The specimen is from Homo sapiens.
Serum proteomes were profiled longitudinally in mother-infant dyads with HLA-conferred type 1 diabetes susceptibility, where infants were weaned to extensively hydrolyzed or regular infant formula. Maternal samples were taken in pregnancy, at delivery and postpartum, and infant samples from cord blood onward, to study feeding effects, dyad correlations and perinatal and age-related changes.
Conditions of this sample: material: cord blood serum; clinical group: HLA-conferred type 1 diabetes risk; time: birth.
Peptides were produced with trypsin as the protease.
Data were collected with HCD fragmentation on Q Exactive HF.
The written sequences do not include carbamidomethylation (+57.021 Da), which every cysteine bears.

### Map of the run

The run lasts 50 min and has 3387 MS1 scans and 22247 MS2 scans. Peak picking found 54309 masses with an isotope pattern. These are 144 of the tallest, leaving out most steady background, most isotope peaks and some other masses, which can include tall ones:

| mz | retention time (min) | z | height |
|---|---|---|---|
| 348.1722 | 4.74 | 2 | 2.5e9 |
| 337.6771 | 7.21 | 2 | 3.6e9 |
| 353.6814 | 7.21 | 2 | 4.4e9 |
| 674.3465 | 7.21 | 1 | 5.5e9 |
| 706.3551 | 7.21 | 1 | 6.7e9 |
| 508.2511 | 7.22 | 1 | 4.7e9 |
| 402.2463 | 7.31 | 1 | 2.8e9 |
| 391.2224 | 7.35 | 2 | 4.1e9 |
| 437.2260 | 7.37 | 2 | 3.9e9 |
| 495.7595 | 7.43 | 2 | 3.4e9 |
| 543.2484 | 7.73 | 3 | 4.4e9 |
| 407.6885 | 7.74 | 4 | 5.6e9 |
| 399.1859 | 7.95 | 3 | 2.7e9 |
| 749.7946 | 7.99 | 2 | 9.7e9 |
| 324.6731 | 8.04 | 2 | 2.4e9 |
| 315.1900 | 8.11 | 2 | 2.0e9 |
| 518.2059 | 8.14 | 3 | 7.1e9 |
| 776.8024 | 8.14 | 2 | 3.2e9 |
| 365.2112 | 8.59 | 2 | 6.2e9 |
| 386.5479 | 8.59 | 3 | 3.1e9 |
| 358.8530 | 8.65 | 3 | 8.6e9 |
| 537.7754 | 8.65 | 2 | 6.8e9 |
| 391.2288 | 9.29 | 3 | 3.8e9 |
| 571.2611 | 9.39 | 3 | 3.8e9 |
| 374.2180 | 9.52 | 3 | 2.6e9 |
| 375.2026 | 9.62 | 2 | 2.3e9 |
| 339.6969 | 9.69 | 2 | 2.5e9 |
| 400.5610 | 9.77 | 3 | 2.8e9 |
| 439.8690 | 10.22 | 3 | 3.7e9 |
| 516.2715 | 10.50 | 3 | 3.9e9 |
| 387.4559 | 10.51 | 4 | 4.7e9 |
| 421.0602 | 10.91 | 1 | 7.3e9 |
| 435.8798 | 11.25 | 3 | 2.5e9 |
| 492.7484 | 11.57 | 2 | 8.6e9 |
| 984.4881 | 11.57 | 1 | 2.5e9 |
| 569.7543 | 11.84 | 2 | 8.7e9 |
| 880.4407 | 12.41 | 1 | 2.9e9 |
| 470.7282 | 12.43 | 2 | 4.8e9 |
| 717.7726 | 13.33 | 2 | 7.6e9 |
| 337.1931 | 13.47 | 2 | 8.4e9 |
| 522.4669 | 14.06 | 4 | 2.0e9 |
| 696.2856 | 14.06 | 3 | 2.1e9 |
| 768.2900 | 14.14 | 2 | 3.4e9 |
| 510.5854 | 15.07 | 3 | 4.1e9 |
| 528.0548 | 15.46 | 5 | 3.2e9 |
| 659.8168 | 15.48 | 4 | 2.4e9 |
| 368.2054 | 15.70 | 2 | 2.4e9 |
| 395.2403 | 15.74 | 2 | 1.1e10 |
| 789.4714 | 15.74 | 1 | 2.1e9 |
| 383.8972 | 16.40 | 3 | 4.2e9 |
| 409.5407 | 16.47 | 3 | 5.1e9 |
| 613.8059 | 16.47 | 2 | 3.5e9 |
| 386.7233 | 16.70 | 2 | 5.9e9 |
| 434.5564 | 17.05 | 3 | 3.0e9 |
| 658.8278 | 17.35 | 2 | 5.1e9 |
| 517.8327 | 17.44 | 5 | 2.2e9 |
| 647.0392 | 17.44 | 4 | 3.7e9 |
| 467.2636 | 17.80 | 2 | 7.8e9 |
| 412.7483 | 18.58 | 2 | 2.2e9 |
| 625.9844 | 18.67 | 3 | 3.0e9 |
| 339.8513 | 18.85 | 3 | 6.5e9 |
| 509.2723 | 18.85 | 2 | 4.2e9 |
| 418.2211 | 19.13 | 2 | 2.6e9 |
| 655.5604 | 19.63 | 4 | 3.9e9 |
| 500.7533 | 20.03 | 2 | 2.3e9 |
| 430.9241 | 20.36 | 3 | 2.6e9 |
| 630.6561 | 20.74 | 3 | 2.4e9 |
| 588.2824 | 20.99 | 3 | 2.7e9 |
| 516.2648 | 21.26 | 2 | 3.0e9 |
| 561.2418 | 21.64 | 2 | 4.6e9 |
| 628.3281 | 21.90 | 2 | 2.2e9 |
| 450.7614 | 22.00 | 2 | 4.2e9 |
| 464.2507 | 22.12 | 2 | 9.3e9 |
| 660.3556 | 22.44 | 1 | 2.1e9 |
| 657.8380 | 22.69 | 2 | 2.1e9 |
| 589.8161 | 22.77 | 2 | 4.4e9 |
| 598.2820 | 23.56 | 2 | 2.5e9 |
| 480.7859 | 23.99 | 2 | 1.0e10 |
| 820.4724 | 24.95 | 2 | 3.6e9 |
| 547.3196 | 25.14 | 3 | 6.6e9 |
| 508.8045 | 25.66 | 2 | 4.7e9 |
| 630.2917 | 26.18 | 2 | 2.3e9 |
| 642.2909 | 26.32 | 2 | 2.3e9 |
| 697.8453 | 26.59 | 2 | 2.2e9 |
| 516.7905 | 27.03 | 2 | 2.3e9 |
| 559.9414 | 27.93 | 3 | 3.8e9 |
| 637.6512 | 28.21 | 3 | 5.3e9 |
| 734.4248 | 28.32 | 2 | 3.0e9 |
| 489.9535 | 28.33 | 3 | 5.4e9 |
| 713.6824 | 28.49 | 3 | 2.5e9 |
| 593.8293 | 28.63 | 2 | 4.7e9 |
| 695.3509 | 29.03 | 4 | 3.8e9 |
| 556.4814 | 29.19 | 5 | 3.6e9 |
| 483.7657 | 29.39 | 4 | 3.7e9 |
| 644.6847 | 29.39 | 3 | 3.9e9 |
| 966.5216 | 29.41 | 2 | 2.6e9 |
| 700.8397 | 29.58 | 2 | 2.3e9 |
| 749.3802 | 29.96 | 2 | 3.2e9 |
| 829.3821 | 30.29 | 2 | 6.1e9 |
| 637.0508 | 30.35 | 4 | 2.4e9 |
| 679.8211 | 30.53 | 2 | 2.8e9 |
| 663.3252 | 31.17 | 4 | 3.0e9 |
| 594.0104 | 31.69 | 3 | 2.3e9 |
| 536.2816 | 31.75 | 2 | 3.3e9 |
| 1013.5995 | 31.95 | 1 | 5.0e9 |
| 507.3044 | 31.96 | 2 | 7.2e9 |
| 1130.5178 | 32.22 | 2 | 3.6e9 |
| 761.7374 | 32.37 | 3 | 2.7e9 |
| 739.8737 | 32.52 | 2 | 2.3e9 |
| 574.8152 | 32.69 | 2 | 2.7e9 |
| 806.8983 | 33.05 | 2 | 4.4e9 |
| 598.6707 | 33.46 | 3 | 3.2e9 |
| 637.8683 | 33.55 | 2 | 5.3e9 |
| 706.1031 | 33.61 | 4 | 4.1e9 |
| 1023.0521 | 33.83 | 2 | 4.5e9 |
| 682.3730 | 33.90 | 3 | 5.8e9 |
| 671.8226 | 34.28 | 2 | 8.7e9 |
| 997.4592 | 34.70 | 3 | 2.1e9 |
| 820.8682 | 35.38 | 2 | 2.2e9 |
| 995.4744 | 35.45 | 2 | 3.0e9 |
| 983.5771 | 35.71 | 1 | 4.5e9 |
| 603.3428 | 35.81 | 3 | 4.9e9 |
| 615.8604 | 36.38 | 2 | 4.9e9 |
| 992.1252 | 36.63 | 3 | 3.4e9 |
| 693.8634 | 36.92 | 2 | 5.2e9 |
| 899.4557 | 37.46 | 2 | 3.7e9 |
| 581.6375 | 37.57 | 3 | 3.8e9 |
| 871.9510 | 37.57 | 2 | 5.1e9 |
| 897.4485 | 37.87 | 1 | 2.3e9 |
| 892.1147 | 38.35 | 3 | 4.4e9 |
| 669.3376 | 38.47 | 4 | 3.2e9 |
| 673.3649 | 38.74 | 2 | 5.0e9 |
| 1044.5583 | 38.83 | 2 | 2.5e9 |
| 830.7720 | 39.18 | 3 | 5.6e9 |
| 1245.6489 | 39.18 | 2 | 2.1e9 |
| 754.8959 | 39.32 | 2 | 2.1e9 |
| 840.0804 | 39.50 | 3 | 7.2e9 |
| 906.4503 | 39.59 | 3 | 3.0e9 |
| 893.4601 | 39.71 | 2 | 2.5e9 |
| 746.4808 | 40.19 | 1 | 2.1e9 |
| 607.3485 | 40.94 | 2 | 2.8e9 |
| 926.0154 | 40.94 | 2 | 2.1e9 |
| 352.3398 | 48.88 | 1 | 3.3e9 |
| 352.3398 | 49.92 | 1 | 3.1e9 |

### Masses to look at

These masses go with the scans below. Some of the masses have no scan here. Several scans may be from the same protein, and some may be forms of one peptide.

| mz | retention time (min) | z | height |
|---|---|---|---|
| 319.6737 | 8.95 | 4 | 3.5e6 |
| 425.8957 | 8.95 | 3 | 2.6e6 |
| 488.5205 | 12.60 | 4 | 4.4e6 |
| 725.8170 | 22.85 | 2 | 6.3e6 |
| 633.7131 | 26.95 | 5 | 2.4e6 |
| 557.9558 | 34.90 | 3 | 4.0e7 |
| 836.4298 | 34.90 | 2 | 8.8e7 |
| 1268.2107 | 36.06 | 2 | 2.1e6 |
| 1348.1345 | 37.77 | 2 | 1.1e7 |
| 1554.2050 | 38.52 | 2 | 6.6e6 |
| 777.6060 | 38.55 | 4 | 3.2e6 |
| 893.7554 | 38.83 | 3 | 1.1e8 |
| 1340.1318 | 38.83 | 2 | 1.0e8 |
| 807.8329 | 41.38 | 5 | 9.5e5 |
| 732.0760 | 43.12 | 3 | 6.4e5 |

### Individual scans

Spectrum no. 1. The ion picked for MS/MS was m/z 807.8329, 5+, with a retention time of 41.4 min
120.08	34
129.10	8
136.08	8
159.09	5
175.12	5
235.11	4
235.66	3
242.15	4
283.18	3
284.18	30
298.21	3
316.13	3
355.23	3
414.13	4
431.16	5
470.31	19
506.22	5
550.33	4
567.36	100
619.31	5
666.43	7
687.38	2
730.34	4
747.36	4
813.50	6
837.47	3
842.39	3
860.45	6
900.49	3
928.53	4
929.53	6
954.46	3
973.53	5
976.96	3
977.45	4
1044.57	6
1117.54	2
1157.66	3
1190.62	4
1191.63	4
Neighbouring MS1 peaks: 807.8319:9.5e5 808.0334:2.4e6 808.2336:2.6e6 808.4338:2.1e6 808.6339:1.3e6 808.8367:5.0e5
Call: WEDPGKQLYNVEATSYALLALLQLKDFDFVPPVVR, probability 90%
Source protein: Complement C3 (C3, P01024)
Explained peaks:
F immonium: 120.08
Y immonium: 136.08
W immonium: 159.09
y1: 175.12
internal YA: 235.11
y4++: 235.66
internal QL: 242.15
internal PGK: 283.18
y5++: 284.18
internal ALL: 298.21
b2: 316.13
internal LLQ: 355.23
b3: 431.16
y4: 470.31
internal YNVE: 506.22
y5-NH3: 550.33
y5: 567.36
y6: 666.43
internal PGKQLY: 687.38
b12++: 730.34
y7: 813.50
y8: 928.53
b8: 954.46
y26+++: 973.53
b17++: 976.96
b17++ 13C: 977.45
b9: 1117.54
y10: 1190.62
y10 13C: 1191.63

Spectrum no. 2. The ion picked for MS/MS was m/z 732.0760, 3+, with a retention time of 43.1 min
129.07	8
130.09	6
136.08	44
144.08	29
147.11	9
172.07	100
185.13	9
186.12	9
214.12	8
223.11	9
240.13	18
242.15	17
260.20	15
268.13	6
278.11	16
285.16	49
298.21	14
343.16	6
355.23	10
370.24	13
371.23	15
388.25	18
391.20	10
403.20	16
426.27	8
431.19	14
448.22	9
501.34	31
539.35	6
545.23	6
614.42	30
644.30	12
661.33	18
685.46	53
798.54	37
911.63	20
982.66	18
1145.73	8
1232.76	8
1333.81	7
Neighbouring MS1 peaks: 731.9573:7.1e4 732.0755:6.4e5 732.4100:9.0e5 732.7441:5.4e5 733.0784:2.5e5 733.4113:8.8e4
Call: [+43.0058]-QLYNVEATSYALLALLQLK, probability 85%
Source protein: Complement C3 (C3, P01024)
Explained peaks:
y1-NH3: 130.09
Y immonium: 136.08
a1: 144.08
y1: 147.11
b1: 172.07
internal AL: 185.13
internal NV-CO: 186.12
internal NV: 214.12
internal LQ: 242.15
y2: 260.20
b2-NH3: 268.13
internal YN: 278.11
b2: 285.16
internal ALL: 298.21
internal NVE: 343.16
internal LLQ: 355.23
y3-H2O: 370.24
y3-NH3: 371.23
y3: 388.25
internal LYN: 391.20
internal ALLQ: 426.27
b3-NH3: 431.19
b3: 448.22
y4: 501.34
b4-NH3: 545.23
y5: 614.42
b5-NH3: 644.30
b5: 661.33
y6: 685.46
y7: 798.54
y8: 911.63
y9: 982.66
y10: 1145.73
y11: 1232.76
y12: 1333.81

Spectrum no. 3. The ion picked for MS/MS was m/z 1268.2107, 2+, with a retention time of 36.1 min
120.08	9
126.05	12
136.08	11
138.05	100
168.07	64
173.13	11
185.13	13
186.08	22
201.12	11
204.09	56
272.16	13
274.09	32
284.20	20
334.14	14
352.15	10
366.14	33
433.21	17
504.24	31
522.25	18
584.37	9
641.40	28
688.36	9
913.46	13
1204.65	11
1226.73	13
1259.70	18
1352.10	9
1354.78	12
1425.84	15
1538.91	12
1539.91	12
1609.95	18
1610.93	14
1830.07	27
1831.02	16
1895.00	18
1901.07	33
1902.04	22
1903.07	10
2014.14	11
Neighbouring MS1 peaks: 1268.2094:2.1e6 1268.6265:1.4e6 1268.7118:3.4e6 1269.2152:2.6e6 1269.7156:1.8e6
Call: SYTVAIAGYALAQMGRLKGPLLNK, probability 90%
Source protein: Complement C3 (C3, P01024)
Explained peaks:
Y immonium: 136.08
internal TVA: 272.16
internal VAI: 284.20
b3-H2O: 334.14
b3: 352.15
b4-H2O: 433.21
b5-H2O: 504.24
b5: 522.25
y5: 584.37
y6: 641.40
b7-H2O: 688.36
y11: 1226.73
prec-NH3++: 1259.70
y12: 1354.78
y13: 1425.84
y14: 1538.91
y14 13C: 1539.91
y15: 1609.95
y17: 1830.07
b18: 1895.00
y18: 1901.07
y19: 2014.14

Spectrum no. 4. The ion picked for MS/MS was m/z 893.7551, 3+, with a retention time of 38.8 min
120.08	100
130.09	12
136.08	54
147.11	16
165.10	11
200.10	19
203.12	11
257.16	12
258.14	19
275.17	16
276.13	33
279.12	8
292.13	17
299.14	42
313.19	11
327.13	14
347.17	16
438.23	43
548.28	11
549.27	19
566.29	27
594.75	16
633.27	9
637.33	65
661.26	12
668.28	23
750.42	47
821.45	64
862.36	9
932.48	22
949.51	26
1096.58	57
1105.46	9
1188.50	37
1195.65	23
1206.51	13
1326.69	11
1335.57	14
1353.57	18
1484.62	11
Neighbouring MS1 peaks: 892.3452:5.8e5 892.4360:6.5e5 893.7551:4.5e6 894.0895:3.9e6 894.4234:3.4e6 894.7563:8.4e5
Call: YYGGGYGSTQATFMVFQALAQYQK, probability 99%
Source protein: Complement C3 (C3, P01024)
Explained peaks:
F immonium: 120.08
y1-NH3: 130.09
Y immonium: 136.08
y1: 147.11
internal QA: 200.10
y2-H2O: 257.16
y2-NH3: 258.14
y2: 275.17
internal FQ: 276.13
internal FM: 279.12
internal QY: 292.13
a2: 299.14
internal QAL: 313.19
b2: 327.13
internal FQA: 347.17
y3: 438.23
y4-H2O: 548.28
y4-NH3: 549.27
y4: 566.29
a6: 633.27
y5: 637.33
b6: 661.26
y6: 750.42
y7: 821.45
y8-NH3: 932.48
y8: 949.51
y9: 1096.58
b11: 1105.46
b12-H2O: 1188.50
y10: 1195.65
b12: 1206.51
y11: 1326.69
b13-H2O: 1335.57
b13: 1353.57
b14: 1484.62

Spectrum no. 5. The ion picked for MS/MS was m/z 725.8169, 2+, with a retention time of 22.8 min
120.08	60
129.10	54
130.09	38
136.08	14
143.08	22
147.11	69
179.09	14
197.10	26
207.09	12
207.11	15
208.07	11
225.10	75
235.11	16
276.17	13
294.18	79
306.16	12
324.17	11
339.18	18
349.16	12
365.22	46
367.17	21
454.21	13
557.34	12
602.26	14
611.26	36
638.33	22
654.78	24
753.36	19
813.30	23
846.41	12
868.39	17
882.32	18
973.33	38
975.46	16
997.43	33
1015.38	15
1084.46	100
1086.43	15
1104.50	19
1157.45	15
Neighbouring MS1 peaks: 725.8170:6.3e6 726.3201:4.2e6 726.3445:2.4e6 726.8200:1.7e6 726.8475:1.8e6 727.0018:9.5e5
Call: [+43.0058]-VSHSEDDCLAFK, probability 85%
Source protein: Complement C3 (C3, P01024)
Explained peaks:
F immonium: 120.08
y1-H2O: 129.10
y1-NH3: 130.09
b1: 143.08
y1: 147.11
internal SH-CO: 197.10
internal SH-H2O: 207.09
internal SH: 225.10
y2-H2O: 276.17
y2: 294.18
a3: 339.18
b3-H2O: 349.16
y3: 365.22
b3: 367.17
b4: 454.21
y10-H2O++: 602.26
y10++: 611.26
y5: 638.33
y11++: 654.78
y6: 753.36
b7: 813.30
y7: 868.39
b8: 973.33
y8: 997.43
y9: 1084.46
b9: 1086.43
b10: 1157.45

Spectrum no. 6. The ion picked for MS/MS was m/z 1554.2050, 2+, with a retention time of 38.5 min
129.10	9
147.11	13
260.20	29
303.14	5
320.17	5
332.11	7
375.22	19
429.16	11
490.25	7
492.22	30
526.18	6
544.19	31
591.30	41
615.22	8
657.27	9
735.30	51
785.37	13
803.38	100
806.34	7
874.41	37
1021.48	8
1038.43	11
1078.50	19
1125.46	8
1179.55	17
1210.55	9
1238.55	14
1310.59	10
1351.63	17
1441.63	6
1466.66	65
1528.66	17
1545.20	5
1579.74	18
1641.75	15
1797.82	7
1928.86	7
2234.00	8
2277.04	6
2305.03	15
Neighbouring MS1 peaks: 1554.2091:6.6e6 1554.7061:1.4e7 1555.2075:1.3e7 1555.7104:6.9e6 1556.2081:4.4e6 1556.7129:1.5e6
Call: YRGDQDATMSILDISMMTGFAPDTDDLK, probability 99%
Source protein: Complement C3 (C3, P01024)
Explained peaks:
y1-H2O: 129.10
y1: 147.11
y2: 260.20
b2-NH3: 303.14
b2: 320.17
internal DTD: 332.11
y3: 375.22
internal PDTD: 429.16
y4: 490.25
b4: 492.22
internal PDTDD: 544.19
y5: 591.30
internal PDTDDL: 657.27
b6: 735.30
y7-H2O: 785.37
y7: 803.38
b7: 806.34
y8: 874.41
y9: 1021.48
b9: 1038.43
y10: 1078.50
b10: 1125.46
y11: 1179.55
a11: 1210.55
b11: 1238.55
y12: 1310.59
b12: 1351.63
y13: 1441.63
b13: 1466.66
y14: 1528.66
prec-H2O++: 1545.20
b14: 1579.74
y15: 1641.75
b16: 1797.82
b17: 1928.86
b20: 2234.00
a21: 2277.04
b21: 2305.03

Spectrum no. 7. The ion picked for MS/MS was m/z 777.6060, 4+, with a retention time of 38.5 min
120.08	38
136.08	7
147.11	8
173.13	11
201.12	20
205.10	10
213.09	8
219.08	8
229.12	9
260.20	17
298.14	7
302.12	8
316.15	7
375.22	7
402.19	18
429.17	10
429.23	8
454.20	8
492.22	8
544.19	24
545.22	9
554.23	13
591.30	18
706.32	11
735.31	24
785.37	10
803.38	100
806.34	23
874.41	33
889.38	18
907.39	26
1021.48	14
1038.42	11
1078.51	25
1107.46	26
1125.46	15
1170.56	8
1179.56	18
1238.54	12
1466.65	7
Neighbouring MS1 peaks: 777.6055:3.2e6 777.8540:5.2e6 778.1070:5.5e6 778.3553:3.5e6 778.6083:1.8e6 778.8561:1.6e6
The same neutral mass as scan 6, at another charge and at about the same time. Shared peaks include scan 6's y2, y3, y5, y7, y8, y9, y10 and y11.
Call: YRGDQDATMSILDISMMTGFAPDTDDLK, probability 99%
Source protein: Complement C3 (C3, P01024)
Explained peaks:
F immonium: 120.08
Y immonium: 136.08
y1: 147.11
internal SI-CO: 173.13
internal SI: 201.12
internal GF: 205.10
internal PD: 213.09
internal MS: 219.08
internal LD: 229.12
y2: 260.20
internal DIS-H2O: 298.14
internal DIS: 316.15
y3: 375.22
y7++: 402.19
internal SILD: 429.23
b8++: 454.20
b4: 492.22
internal PDTDD: 544.19
b10-H2O++: 554.23
y5: 591.30
y6: 706.32
b6: 735.31
y7-H2O: 785.37
y7: 803.38
b7: 806.34
y8: 874.41
b8-H2O: 889.38
b8: 907.39
y9: 1021.48
b9: 1038.42
y10: 1078.51
b10-H2O: 1107.46
b10: 1125.46
y11: 1179.56
b11: 1238.54
b13: 1466.65

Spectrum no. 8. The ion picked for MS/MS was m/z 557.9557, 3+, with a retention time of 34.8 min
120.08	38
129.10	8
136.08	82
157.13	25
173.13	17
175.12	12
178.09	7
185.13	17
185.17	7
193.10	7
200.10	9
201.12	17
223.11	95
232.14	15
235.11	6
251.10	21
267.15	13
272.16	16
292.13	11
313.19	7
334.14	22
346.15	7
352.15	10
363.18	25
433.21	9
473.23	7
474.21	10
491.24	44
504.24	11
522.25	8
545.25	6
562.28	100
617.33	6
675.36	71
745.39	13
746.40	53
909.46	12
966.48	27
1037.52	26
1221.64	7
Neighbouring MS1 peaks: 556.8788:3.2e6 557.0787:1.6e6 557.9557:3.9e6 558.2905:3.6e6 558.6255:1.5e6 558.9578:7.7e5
Relative to scan 3, the neutral mass is about 863.56 Da lighter. Shared peaks include scan 3's b3 and b5. Shifted by that mass: scan 3's y13 to 562.28 (y5 here), y14 to 675.36 (y6 here), y15 to 746.40 (y7 here), y18 to 1037.52 (y10 here).
Call: SYTVAIAGYALAQMGR, probability 99%
Source protein: Complement C3 (C3, P01024)
Explained peaks:
Y immonium: 136.08
internal AI-CO: 157.13
internal TV-CO: 173.13
y1: 175.12
internal AI: 185.13
internal AQ: 200.10
internal TV: 201.12
a2: 223.11
y2: 232.14
internal YA: 235.11
b2: 251.10
internal TVA: 272.16
internal AGY: 292.13
internal LAQ: 313.19
b3-H2O: 334.14
b3: 352.15
y3: 363.18
b4-H2O: 433.21
y4-H2O: 473.23
y4-NH3: 474.21
y4: 491.24
b5-H2O: 504.24
b5: 522.25
y5-NH3: 545.25
y5: 562.28
b6-H2O: 617.33
y6: 675.36
b8-H2O: 745.39
y7: 746.40
y8: 909.46
y9: 966.48
y10: 1037.52
y12: 1221.64

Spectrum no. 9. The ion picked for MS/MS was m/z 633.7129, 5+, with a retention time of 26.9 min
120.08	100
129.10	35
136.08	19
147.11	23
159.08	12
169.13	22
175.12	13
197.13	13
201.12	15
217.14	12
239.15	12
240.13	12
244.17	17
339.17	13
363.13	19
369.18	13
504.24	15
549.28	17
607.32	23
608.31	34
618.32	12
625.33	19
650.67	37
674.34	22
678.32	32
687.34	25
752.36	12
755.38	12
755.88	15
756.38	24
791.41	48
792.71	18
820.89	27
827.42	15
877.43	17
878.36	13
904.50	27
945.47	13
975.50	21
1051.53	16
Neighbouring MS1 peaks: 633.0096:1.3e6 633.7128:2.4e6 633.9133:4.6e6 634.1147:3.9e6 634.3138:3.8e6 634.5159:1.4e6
Call: QKPDGVFQEDAPVIHQEMIGGLRN[+0.9840]NNEK, probability 45%; else QKPDGVFQEDAPVIHQEMIGGLRNN[+0.9840]NEK, probability 25%; else QKPDGVFQEDAPVIHQEMIGGLRNNN[+0.9840]EK, probability 15%
Source protein: Complement C3 (C3, P01024)
Explained peaks under the best match:
b2-H2O++: 120.08
y1-H2O: 129.10
y1: 147.11
internal PV-CO: 169.13
internal PV: 197.13
b2-H2O: 239.15
b2-NH3: 240.13
internal PDGV: 369.18
y4: 504.24
y10-H2O++: 549.28
b6-H2O: 607.32
b6-NH3: 608.31
y16+++: 618.32
b6: 625.33
y17+++: 650.67
y18+++: 674.34
y13++: 752.36
b7-NH3: 755.38
y14++: 820.89
y15++: 877.43
y8: 945.47
y17++: 975.50

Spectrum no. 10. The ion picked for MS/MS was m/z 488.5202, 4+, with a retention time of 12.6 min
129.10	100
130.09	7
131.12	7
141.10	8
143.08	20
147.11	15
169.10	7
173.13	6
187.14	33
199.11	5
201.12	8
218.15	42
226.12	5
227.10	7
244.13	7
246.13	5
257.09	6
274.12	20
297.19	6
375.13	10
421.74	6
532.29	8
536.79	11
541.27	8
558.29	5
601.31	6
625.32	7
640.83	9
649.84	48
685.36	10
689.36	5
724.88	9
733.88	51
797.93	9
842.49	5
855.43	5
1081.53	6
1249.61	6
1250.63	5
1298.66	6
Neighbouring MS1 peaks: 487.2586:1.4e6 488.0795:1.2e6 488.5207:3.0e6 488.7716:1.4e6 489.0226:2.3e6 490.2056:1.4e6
Call: [+43.0058]-VTIKPAPETEKRPQDAK, probability 90%
Source protein: Complement C3 (C3, P01024)
Explained peaks:
y1-H2O: 129.10
y1-NH3: 130.09
internal PA-CO: 141.10
b1: 143.08
y1: 147.11
internal PA: 169.10
internal PE-CO: 199.11
y2-NH3: 201.12
y2: 218.15
b2-H2O: 226.12
internal PE: 227.10
b2: 244.13
internal KPA: 297.19
y7++: 421.74
y14+++: 532.29
y9++: 536.79
y5: 558.29
y10++: 601.31
y11-H2O++: 640.83
y11++: 649.84
y12++: 685.36
y13-H2O++: 724.88
y13++: 733.88
y14++: 797.93
y7: 842.49
y11: 1298.66

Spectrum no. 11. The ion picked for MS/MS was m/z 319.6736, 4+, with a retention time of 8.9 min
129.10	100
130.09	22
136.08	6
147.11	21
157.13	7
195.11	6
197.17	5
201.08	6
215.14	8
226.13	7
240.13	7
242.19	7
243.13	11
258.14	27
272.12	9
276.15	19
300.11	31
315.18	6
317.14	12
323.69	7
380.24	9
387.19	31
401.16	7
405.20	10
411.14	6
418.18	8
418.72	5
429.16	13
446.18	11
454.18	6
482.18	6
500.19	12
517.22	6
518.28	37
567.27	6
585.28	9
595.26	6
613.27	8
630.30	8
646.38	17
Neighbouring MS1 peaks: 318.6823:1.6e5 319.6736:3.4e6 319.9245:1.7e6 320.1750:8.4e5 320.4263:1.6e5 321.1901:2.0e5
Call: CREALKLEEK, probability 99%
Source protein: Complement C3 (C3, P01024)
Explained peaks:
y1-H2O: 129.10
y1-NH3: 130.09
y1: 147.11
internal LE-CO: 215.14
internal LK: 242.19
internal LE: 243.13
y2-H2O: 258.14
y2: 276.15
b2-NH3: 300.11
y5-NH3++: 315.18
b2: 317.14
y5++: 323.69
y6++: 380.24
y3-H2O: 387.19
y3: 405.20
a3: 418.18
b3-NH3: 429.16
b3: 446.18
b4-NH3: 500.19
b4: 517.22
y4: 518.28
b5-NH3: 613.27
b5: 630.30
y5: 646.38

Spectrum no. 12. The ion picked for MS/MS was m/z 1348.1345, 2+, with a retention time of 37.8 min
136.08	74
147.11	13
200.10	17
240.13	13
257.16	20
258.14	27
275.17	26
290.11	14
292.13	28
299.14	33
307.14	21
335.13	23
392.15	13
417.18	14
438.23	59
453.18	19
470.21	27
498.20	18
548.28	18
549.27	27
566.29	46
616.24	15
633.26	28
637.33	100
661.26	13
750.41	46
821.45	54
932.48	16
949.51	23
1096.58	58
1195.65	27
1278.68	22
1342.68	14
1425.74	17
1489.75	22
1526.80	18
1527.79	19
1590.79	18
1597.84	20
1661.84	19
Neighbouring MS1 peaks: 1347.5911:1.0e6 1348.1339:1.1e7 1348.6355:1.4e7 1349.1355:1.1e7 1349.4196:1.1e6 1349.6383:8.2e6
Relative to scan 4, this peptide measures about 16.01 Da heavier. The peaks in common include scan 4's y3, y4, y5, y6, y7, y8, y9 and y10. Moved by the same mass: scan 4's y11 to 1342.68.
Call: YYGGGYGSTQATFM[+15.9949]VFQALAQYQK, probability 99%
Source protein: Complement C3 (C3, P01024)
Explained peaks:
Y immonium: 136.08
y1: 147.11
internal QA: 200.10
y2-H2O: 257.16
y2-NH3: 258.14
y2: 275.17
internal QY: 292.13
a2: 299.14
internal YGGG: 335.13
y3: 438.23
a5: 470.21
b5: 498.20
y4-H2O: 548.28
y4-NH3: 549.27
y4: 566.29
a6: 633.26
y5: 637.33
b6: 661.26
y6: 750.41
y7: 821.45
y8-NH3: 932.48
y8: 949.51
y9: 1096.58
y10: 1195.65
y11-CH4SO: 1278.68
y11: 1342.68
y12: 1489.75
y13-CH4SO: 1526.80
y13-CH4SO 13C: 1527.79
y13: 1590.79
y14-CH4SO: 1597.84
y14: 1661.84

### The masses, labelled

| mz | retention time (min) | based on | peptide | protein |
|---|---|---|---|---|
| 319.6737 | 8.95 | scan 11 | CREALKLEEK | C3 |
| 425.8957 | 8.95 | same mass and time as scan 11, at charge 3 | CREALKLEEK | C3 |
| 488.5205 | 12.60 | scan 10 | [+43.0058]-VTIKPAPETEKRPQDAK | C3 |
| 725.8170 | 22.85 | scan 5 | [+43.0058]-VSHSEDDCLAFK | C3 |
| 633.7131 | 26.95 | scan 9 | QKPDGVFQEDAPVIHQEMIGGLRN[+0.9840]NNEK (site uncertain) | C3 |
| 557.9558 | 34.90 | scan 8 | SYTVAIAGYALAQMGR | C3 |
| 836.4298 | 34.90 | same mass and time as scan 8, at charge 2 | SYTVAIAGYALAQMGR | C3 |
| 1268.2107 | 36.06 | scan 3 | SYTVAIAGYALAQMGRLKGPLLNK | C3 |
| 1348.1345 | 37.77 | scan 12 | YYGGGYGSTQATFM[+15.9949]VFQALAQYQK | C3 |
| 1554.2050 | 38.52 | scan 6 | YRGDQDATMSILDISMMTGFAPDTDDLK | C3 |
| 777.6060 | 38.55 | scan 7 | YRGDQDATMSILDISMMTGFAPDTDDLK | C3 |
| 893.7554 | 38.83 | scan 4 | YYGGGYGSTQATFMVFQALAQYQK | C3 |
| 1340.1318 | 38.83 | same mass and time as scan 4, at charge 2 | YYGGGYGSTQATFMVFQALAQYQK | C3 |
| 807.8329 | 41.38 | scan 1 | WEDPGKQLYNVEATSYALLALLQLKDFDFVPPVVR | C3 |
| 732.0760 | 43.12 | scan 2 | [+43.0058]-QLYNVEATSYALLALLQLK | C3 |

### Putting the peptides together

- Scans 1, 2, 3, 4, 5, 6, 7, 8, 9, 10, 11 and 12: 10 peptides of Complement C3 (C3, P01024). These scans cover residues 1112-1139, 1186-1209, 1220-1254, 1261-1284, 1365-1381, 1392-1419, 1451-1462 and 1590-1599 of its 1663 residues.